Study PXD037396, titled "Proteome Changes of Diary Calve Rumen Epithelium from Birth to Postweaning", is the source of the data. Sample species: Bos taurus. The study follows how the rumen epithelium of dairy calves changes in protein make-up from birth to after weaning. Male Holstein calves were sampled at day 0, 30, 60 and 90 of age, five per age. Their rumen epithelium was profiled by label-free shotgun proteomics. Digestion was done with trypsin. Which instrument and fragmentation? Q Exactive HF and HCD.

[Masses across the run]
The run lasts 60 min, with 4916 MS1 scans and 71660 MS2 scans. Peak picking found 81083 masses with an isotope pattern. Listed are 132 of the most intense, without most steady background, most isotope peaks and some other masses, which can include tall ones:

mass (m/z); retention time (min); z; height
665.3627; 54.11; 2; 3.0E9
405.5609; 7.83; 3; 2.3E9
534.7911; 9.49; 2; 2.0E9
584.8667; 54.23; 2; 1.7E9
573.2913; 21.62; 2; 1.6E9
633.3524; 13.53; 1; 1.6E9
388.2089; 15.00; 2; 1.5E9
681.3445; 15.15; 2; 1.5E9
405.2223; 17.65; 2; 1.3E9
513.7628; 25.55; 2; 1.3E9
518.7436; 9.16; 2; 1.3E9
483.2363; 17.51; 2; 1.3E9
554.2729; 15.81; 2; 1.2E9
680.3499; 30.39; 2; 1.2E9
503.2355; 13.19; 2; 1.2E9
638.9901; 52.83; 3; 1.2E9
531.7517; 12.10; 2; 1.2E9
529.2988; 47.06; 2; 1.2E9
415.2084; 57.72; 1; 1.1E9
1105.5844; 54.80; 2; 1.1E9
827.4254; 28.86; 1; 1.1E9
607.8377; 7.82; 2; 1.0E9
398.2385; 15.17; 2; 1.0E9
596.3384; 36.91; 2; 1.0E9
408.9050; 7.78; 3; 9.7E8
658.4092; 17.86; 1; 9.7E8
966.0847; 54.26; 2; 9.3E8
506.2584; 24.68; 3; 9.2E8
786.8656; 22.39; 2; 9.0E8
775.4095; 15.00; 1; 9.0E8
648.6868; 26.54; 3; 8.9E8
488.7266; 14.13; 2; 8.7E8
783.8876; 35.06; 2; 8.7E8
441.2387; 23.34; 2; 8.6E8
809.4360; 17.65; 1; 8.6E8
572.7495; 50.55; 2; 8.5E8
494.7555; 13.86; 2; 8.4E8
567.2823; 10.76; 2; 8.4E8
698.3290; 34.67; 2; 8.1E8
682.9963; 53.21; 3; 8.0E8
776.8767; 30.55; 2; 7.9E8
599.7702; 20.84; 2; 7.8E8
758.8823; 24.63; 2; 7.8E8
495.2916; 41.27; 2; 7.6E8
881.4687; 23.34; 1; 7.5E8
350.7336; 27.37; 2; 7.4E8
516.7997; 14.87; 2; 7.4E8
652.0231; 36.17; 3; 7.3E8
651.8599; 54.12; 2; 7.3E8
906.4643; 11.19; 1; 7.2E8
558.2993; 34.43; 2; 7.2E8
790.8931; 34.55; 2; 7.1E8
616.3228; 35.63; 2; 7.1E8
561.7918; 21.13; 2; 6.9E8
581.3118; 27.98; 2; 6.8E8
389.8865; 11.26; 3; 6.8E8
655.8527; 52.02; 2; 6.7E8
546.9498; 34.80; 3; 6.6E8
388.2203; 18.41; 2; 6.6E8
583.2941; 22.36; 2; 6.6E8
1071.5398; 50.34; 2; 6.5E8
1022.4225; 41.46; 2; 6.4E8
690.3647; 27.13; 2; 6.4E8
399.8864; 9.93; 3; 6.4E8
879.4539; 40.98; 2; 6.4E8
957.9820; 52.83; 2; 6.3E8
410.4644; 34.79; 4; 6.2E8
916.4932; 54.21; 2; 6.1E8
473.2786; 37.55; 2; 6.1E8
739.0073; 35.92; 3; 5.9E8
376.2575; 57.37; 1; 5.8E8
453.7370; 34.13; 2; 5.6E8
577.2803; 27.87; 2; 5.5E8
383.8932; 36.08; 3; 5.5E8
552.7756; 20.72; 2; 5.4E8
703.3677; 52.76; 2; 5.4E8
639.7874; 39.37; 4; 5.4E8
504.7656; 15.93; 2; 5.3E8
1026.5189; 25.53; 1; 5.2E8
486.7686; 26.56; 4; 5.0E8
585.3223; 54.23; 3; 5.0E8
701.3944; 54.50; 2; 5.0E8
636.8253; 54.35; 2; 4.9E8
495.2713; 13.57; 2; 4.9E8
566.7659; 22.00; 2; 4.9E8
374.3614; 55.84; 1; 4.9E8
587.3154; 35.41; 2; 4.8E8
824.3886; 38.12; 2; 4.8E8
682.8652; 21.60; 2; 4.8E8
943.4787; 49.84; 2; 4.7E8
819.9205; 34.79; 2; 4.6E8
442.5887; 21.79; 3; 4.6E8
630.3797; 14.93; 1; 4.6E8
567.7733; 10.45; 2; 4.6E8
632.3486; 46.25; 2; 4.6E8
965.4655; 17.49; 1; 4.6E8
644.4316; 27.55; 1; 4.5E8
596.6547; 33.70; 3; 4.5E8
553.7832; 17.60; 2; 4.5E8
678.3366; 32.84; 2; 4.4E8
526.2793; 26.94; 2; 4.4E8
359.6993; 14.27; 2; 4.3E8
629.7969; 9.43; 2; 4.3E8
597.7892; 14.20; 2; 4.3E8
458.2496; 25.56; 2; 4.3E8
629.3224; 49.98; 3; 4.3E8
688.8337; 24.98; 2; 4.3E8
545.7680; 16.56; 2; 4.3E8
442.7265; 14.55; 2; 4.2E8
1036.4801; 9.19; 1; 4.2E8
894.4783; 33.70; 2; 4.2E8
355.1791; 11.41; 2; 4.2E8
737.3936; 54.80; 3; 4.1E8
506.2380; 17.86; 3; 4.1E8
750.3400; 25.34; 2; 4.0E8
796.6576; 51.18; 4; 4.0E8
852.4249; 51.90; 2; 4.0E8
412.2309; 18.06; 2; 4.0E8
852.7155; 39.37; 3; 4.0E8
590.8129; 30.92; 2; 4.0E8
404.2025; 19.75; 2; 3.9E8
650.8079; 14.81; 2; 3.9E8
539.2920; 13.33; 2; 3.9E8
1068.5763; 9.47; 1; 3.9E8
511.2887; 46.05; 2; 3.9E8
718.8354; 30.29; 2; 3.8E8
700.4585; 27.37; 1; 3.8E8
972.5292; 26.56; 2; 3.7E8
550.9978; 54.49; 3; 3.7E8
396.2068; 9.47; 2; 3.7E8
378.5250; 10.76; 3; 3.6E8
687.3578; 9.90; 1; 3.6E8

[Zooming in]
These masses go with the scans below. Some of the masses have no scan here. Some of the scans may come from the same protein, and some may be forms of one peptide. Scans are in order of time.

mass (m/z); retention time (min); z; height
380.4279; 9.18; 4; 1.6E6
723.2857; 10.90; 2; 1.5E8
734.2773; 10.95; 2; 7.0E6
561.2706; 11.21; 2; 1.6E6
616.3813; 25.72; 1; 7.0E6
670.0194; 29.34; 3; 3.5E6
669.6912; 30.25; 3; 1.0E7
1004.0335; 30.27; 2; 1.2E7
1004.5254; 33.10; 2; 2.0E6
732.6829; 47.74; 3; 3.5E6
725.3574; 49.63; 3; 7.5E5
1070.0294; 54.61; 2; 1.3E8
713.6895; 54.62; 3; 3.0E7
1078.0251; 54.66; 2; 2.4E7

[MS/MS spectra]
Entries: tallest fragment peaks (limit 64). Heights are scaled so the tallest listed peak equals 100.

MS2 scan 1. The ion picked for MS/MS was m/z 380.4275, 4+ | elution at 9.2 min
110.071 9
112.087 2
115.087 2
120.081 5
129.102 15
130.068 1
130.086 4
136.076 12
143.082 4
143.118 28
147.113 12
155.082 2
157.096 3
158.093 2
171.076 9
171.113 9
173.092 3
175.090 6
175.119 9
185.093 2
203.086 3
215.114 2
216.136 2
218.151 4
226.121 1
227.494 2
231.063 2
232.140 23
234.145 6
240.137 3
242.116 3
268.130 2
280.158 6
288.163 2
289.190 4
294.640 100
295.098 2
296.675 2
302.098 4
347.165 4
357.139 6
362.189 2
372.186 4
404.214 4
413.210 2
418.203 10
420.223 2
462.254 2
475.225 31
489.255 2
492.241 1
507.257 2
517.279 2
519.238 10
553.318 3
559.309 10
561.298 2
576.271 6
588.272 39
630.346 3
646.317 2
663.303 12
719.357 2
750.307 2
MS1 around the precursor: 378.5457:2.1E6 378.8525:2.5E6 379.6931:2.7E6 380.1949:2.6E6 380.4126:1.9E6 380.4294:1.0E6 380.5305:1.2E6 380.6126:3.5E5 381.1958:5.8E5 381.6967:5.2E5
Identified fragments: y1+ at 147.113, y2+ at 234.145, b2+ at 226.121, b6+ at 750.307, y1-H2O+ at 129.102, y1-NH3+ at 130.086, y2-H2O+ at 216.136, y4-H2O+ at 492.241, immonium H at 110.071, immonium F at 120.081
Peptide call: KN(-nh3)HEEEMKEFSK
Estimated probability: 0.30
Alternative assignments: anything else, 0.70
Protein: IF rod domain-containing protein (KRT13, A0A3Q1LJB2), if the peptide is right

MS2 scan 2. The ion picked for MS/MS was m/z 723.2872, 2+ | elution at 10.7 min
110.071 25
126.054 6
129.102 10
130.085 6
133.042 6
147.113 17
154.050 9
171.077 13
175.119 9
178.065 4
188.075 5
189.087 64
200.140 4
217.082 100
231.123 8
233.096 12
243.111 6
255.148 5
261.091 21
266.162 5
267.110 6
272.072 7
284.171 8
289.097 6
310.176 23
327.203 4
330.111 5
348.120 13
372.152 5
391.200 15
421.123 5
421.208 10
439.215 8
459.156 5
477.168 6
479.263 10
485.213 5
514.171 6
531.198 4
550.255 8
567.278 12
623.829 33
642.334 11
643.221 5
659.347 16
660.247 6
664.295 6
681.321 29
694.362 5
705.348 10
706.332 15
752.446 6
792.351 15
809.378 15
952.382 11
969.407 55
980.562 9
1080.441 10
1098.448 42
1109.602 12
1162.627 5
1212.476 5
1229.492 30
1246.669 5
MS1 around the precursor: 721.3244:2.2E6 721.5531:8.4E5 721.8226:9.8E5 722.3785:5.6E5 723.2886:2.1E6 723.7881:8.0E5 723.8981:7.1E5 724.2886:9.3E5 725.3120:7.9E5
Identified fragments: y1+ at 147.113, y2+ at 310.176, y3+ at 439.215, y4+ at 567.278, y5+ at 681.321, y6+ at 809.378, y7+ at 969.407, y7++ at 485.213, y8+ at 1098.448, y9+ at 1229.492, b2+ at 217.082, b3+ at 348.120, b4+ at 477.168, y1-H2O+ at 129.102, y1-NH3+ at 130.085, y3-H2O+ at 421.208, y4-NH3+ at 550.255, y5-NH3+ at 664.295, y6-NH3+ at 792.351, y7-NH3+ at 952.382, y8-H2O+ at 1080.441, y9-NH3+ at 1212.476, b3-H2O+ at 330.111, b4-H2O+ at 459.156, a2+ at 189.087, int(EM-CO) at 233.096, int(EM) at 261.091, int(C(cam)Q) at 289.097, int(NQE) at 372.152, int(MEC(cam)) at 421.123, int(C(cam)QNQ) at 531.198, immonium C(cam) at 133.042
Peptide call: SEMEC(cam)QNQEYK
Estimated probability: 0.99
Protein: IF rod domain-containing protein (KRT13, A0A3Q1LJB2)

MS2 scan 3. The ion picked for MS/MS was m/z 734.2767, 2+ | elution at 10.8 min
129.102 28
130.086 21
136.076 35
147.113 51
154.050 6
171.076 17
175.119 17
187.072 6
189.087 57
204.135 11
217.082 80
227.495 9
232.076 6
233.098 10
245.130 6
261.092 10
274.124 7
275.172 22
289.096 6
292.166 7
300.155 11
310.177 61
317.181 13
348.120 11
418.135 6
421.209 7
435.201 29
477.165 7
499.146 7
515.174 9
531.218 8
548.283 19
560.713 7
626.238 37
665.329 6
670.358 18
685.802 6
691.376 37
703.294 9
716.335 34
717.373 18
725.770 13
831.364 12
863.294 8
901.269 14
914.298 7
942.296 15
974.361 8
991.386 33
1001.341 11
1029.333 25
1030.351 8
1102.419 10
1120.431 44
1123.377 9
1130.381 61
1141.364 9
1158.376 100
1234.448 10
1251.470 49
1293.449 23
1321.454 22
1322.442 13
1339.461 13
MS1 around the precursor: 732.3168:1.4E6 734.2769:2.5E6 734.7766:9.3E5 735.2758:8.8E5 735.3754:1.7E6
Identified fragments: none
Peptide call: no reliable match

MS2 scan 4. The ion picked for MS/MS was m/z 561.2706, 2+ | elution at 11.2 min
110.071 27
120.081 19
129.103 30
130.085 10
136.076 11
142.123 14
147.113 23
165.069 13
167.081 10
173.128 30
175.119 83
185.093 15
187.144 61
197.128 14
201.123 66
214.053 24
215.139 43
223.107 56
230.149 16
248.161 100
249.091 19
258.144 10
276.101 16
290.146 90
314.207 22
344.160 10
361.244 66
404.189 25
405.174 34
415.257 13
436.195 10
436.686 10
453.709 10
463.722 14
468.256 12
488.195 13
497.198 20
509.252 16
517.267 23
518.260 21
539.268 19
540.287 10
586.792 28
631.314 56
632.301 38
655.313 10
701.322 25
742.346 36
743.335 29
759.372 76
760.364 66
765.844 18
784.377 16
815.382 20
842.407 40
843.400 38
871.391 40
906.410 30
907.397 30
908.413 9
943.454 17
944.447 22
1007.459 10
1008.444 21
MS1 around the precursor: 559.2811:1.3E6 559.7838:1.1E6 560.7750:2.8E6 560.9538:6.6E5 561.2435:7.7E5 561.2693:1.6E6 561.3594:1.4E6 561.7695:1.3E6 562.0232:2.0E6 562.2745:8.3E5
Identified fragments: y1+ at 175.119, y2+ at 290.146, y3+ at 405.174, y4+ at 518.260, y5+ at 632.301, y6+ at 760.364, y7+ at 907.397, y8+ at 1008.444, b2+ at 215.139, y6-H2O+ at 742.346, y6-NH3+ at 743.335, y7-CH4SO+ at 843.400, y8-CH4SO+ at 944.447, b2-H2O+ at 197.128, b3-H2O+ at 344.160, a2+ at 187.144
Peptide call: LTM(ox)QNLN(deam)DR
Estimated probability: 0.45
Alternative assignments: LTM(ox)QNLNDR via the M+1 peak, 0.45; LTM(ox)QN(deam)LNDR, 0.05
Protein: IF rod domain-containing protein (KRT13, A0A3Q1LJB2) (or a close relative)

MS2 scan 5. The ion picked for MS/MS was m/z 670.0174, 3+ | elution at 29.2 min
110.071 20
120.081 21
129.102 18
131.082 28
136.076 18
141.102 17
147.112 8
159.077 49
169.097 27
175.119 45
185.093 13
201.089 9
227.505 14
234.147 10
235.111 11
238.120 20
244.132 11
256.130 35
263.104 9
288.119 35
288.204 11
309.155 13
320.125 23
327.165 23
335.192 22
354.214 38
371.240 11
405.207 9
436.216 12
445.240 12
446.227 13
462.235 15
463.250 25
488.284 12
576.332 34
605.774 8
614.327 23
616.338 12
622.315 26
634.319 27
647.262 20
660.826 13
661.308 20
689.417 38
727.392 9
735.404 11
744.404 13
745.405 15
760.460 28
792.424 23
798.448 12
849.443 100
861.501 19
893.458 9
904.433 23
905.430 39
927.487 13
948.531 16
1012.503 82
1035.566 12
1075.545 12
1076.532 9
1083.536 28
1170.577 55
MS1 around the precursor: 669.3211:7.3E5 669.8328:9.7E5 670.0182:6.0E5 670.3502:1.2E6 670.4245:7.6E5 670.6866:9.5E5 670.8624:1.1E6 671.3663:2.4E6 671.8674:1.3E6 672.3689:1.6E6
Identified fragments: y1+ at 147.112, y2+ at 234.147, y3+ at 335.192, y4+ at 463.250, y5+ at 576.332, y6+ at 689.417, y7+ at 760.460, y8+ at 861.501, y9+ at 948.531, y10+ at 1035.566, b2+ at 159.077, b3+ at 288.119, y1-H2O+ at 129.102, y4-H2O+ at 445.240, y4-NH3+ at 446.227, a2+ at 131.082
Peptide call: SAELN(deam)KEVTSSTALIQTSK
Estimated probability: 0.75
Alternative assignments: SAELNKEVTSSTALIQTSK via the M+1 peak, 0.05; anything else, 0.20
The extra dalton could be deamidation or an isotope peak.
Protein: IF rod domain-containing protein (KRT13, A0A3Q1LJB2), if the peptide is right

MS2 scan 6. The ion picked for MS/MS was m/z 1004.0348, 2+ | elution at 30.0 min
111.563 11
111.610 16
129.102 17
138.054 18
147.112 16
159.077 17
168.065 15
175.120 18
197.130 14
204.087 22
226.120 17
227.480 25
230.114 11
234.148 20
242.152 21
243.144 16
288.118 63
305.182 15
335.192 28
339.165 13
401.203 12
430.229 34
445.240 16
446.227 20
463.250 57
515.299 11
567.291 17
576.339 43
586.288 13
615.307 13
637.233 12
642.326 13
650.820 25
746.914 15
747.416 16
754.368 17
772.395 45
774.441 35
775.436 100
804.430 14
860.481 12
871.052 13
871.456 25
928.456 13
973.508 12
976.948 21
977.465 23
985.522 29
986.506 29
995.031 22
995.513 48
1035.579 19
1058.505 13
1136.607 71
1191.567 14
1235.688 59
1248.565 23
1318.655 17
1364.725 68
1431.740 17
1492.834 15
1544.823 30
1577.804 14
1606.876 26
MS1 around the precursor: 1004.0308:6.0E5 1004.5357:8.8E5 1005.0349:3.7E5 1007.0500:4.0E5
Identified fragments: y1+ at 147.112, y2+ at 234.148, y3+ at 335.192, y4+ at 463.250, y5+ at 576.339, y10+ at 1035.579, y11+ at 1136.607, y12+ at 1235.688, y13+ at 1364.725, y14+ at 1492.834, y14++ at 746.914, y15+ at 1606.876, y16++ at 860.481, b2+ at 159.077, b3+ at 288.118, b4+ at 401.203, b7+ at 772.395, b8+ at 871.456, b13+ at 1318.655, b14+ at 1431.740, b15+ at 1544.823, y1-H2O+ at 129.102, y4-H2O+ at 445.240, y4-NH3+ at 446.227, b7-H2O+ at 754.368, b12-H2O++ at 615.307, b13-H2O++ at 650.820, precursor-H2O++ at 995.031, precursor-NH3++ at 995.513, int(QT) at 230.114, int(IQ) at 242.152, int(NK) at 243.144, int(IQTS) at 430.229, y14++ isotope at 747.416
Peptide call: SAELNKEVTSSTALIQTSK
Estimated probability: 0.99
Protein: IF rod domain-containing protein (KRT13, A0A3Q1LJB2)

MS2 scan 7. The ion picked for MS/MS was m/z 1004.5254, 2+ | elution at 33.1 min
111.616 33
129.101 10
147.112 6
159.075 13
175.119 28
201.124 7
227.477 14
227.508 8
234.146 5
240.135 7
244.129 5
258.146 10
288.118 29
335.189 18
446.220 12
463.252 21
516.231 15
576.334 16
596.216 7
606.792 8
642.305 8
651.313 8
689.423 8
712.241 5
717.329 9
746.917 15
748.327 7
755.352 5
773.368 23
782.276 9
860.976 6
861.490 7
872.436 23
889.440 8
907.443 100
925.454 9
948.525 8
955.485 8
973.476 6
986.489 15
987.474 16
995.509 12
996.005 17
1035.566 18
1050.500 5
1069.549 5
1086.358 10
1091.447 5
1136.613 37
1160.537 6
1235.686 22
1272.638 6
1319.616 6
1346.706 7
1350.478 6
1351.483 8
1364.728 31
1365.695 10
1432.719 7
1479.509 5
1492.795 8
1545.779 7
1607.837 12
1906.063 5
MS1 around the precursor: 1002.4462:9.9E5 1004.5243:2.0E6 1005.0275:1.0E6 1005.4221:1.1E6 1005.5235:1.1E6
Against scan 6, the neutral mass is about 0.98 Da heavier. Recurring here: that scan's y3+, y4+, y5+, y10+, y11+, y12+, y13+ and y14++. Moved by the same mass: that scan's b7+ to 773.368, b8+ to 872.436, b13+ to 1319.616, b14+ to 1432.719, b15+ to 1545.779.
Identified fragments: y1+ at 147.112, y2+ at 234.146, y3+ at 335.189, y4+ at 463.252, y5+ at 576.334, y6+ at 689.423, y8+ at 861.490, y9+ at 948.525, y10+ at 1035.566, y11+ at 1136.613, y12+ at 1235.686, y13+ at 1364.728, y14+ at 1492.795, y14++ at 746.917, y15+ at 1607.837, y16++ at 860.976, b2+ at 159.075, b3+ at 288.118, b5+ at 516.231, b7+ at 773.368, b8+ at 872.436, b9+ at 973.476, b13+ at 1319.616, b14+ at 1432.719, b15+ at 1545.779, y1-H2O+ at 129.101, y4-NH3+ at 446.220, y13-H2O+ at 1346.706, b7-H2O+ at 755.352, b9-H2O+ at 955.485, b13-H2O++ at 651.313, precursor-H2O++ at 995.509, precursor-NH3++ at 996.005, int(VT) at 201.124, int(KE-H2O) at 240.135, int(N(deam)K) at 244.129, int(KE) at 258.146
Peptide call: SAELN(deam)KEVTSSTALIQTSK
Estimated probability: 0.99
Protein: IF rod domain-containing protein (KRT13, A0A3Q1LJB2)

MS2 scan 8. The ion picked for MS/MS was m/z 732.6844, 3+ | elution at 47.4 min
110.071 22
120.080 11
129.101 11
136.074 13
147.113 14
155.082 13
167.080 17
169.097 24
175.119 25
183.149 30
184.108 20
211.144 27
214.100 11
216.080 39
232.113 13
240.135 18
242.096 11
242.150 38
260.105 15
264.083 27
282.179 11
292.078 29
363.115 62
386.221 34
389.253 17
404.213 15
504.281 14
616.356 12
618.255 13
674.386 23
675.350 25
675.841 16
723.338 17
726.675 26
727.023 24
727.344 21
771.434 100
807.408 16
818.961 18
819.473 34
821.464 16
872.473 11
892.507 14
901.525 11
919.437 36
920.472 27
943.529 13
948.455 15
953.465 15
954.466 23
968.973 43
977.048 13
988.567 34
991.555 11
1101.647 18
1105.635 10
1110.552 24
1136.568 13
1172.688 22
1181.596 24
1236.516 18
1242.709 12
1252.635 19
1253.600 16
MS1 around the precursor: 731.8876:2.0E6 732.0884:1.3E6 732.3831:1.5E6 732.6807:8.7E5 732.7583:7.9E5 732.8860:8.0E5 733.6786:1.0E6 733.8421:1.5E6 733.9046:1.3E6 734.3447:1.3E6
Identified fragments: y1+ at 175.119, y3+ at 389.253, y4+ at 504.281, y6+ at 674.386, y7+ at 771.434, y7++ at 386.221, y8+ at 872.473, y9+ at 943.529, y17++ at 919.437, y18++ at 968.973, b2+ at 260.105, b2-H2O+ at 242.096, a2+ at 232.113, precursor-H2O+++ at 726.675
Peptide call: QMVGQVNVEMDATPGIDLTR and a sodium ion in place of a proton (+21.982 Da), position not fixed by the fragments
Estimated probability: 0.40
Alternative assignments: anything else, 0.60
Protein: IF rod domain-containing protein (KRT13, A0A3Q1LJB2), if the peptide is right

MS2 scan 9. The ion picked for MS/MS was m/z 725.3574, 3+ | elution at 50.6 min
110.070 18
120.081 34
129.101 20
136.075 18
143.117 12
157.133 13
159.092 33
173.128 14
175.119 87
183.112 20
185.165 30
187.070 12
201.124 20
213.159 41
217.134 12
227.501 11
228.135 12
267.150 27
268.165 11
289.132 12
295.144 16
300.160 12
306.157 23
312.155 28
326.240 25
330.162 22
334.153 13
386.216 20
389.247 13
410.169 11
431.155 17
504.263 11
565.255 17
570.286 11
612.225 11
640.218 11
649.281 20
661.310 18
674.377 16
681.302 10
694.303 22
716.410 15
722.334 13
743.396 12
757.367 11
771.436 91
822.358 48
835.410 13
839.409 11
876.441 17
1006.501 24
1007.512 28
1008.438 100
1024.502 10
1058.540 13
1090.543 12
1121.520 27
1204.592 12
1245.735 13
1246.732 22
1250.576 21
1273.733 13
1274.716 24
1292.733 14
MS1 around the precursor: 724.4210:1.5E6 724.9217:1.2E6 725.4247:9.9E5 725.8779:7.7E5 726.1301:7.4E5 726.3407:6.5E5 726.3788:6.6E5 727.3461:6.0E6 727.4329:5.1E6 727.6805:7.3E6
Identified fragments: y1+ at 175.119, y3+ at 389.247, y6+ at 674.377, y7+ at 771.436, y7++ at 386.216, y10+ at 1058.540, b7+ at 757.367, b8-NH3+ at 839.409
Peptide call: QMVGQVNVEMDATPGIDLTR
Estimated probability: 0.90
Protein: IF rod domain-containing protein (KRT13, A0A3Q1LJB2)

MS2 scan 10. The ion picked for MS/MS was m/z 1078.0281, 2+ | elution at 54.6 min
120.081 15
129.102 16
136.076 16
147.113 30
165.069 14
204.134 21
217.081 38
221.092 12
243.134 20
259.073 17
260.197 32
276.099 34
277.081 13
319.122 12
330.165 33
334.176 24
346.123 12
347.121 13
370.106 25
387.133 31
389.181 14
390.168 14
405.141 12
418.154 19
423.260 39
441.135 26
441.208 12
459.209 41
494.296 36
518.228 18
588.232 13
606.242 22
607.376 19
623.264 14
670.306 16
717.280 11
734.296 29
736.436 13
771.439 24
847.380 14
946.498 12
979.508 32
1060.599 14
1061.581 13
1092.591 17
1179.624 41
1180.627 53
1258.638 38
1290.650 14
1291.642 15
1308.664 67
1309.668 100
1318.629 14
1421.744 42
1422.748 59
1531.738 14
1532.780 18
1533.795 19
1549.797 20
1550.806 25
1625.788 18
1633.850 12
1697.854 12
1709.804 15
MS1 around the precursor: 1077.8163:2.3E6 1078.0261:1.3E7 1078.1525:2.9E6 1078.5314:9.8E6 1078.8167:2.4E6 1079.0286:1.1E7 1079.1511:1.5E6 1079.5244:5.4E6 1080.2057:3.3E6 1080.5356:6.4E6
Identified fragments: y1+ at 147.113, y2+ at 260.197, y3+ at 423.260, y4+ at 494.296, y5+ at 607.376, y8+ at 979.508, y9+ at 1092.591, y10+ at 1179.624, y11+ at 1308.664, y12+ at 1421.744, y13+ at 1549.797, b2+ at 217.081, b3+ at 330.165, b4+ at 459.209, b5+ at 606.242, b6+ at 734.296, b7+ at 847.380, y1-H2O+ at 129.102, y11-H2O+ at 1290.650, y11-NH3+ at 1291.642, y13-NH3+ at 1532.780, b5-H2O+ at 588.232, b6-CH4SO+ at 670.306, b6-NH3+ at 717.280, int(LE) at 243.134, int(M(ox)Q) at 276.099, int(EM(ox)Q-H2O) at 387.133, int(LEM(ox)) at 390.168, int(EM(ox)Q) at 405.141, int(LEM(ox)Q) at 518.228, immonium Y at 136.076, y10+ isotope at 1180.627, y11+ isotope at 1309.668, y12+ isotope at 1422.748, y13-NH3+ isotope at 1533.795, y13+ isotope at 1550.806
Peptide call: TDLEM(ox)QIESLNEELAYLK
Estimated probability: 0.99
Protein: IF rod domain-containing protein (KRT13, A0A3Q1LJB2)

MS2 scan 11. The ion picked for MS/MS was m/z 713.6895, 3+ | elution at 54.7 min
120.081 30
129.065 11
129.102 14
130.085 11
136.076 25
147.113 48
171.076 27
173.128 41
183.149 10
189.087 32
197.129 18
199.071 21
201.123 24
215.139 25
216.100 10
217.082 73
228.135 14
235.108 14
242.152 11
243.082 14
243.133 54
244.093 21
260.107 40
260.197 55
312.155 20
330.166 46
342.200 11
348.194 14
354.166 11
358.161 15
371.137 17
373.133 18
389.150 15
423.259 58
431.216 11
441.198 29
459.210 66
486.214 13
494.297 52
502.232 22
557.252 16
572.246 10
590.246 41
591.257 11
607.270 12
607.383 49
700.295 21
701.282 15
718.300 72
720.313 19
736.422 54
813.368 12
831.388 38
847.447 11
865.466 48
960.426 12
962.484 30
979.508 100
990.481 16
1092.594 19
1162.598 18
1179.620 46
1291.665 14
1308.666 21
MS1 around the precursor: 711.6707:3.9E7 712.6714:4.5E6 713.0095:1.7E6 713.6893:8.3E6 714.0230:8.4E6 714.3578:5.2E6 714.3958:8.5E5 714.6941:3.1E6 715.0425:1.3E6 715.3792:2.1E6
Against scan 10, the neutral mass is about 15.99 Da lighter. Recurring here: scan 10's y2+, y3+, y4+, y5+, y8+, y9+, y10+ and y11+. Shifted by that mass: that scan's b5+ to 590.246, b6+ to 718.300, b7+ to 831.388.
Identified fragments: y1+ at 147.113, y2+ at 260.197, y3+ at 423.259, y4+ at 494.297, y5+ at 607.383, y6+ at 736.422, y7+ at 865.466, y8+ at 979.508, y9+ at 1092.594, y10+ at 1179.620, y11+ at 1308.666, b2+ at 217.082, b3+ at 330.166, b4+ at 459.210, b5+ at 590.246, b6+ at 718.300, b7+ at 831.388, b8+ at 960.426, y1-H2O+ at 129.102, y1-NH3+ at 130.085, y7-H2O+ at 847.447, y8-NH3+ at 962.484, y10-NH3+ at 1162.598, b2-H2O+ at 199.071, b3-H2O+ at 312.155, b4-H2O+ at 441.198, b5-H2O+ at 572.246, b6-H2O+ at 700.295, b6-NH3+ at 701.282, a2+ at 189.087, a4+ at 431.216, int(SL-CO) at 173.128, int(SL) at 201.123, int(LE-CO) at 215.139, int(LN) at 228.135, int(AY) at 235.108, int(QI) at 242.152, int(LE) at 243.133, int(NE) at 244.093, int(MQ) at 260.107, int(LAY) at 348.194, int(DLE) at 358.161, int(EMQ-H2O) at 371.137, int(NEE) at 373.133, int(EMQ) at 389.150, int(LEMQ) at 502.232, immonium Y at 136.076
Peptide call: TDLEMQIESLNEELAYLK
Estimated probability: 0.99
Protein: IF rod domain-containing protein (KRT13, A0A3Q1LJB2)

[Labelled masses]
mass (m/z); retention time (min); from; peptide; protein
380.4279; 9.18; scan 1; KN(-nh3)HEEEMKEFSK (only a guess); KRT13, if the peptide is right
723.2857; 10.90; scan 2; SEMEC(cam)QNQEYK; KRT13
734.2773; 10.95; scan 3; no label; -
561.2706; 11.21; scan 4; LTM(ox)QNLN(deam)DR (modification uncertain); KRT13 (or a close relative)
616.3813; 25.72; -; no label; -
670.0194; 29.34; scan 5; SAELN(deam)KEVTSSTALIQTSK (uncertain); KRT13, if the peptide is right
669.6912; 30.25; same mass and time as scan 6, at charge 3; SAELNKEVTSSTALIQTSK; KRT13
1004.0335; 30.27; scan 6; SAELNKEVTSSTALIQTSK; KRT13
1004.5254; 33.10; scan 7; SAELN(deam)KEVTSSTALIQTSK; KRT13
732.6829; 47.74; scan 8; QMVGQVNVEMDATPGIDLTR and a sodium ion in place of a proton (+21.982 Da), position not fixed by the fragments (only a guess); KRT13, if the peptide is right
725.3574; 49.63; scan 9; QMVGQVNVEMDATPGIDLTR; KRT13
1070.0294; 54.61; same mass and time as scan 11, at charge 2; TDLEMQIESLNEELAYLK; KRT13
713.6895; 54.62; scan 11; TDLEMQIESLNEELAYLK; KRT13
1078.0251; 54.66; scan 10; TDLEM(ox)QIESLNEELAYLK; KRT13

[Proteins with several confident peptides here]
- Scans 2, 4, 6, 7, 9, 10 and 11: 5 peptides of IF rod domain-containing protein (KRT13, A0A3Q1LJB2). These scans cover residues 102-110, 219-236, 249-268, 296-314 and 375-385 of its 415 residues. 1 of the peptides could also come from a close relative. Scans 1, 5 and 8 may belong here too.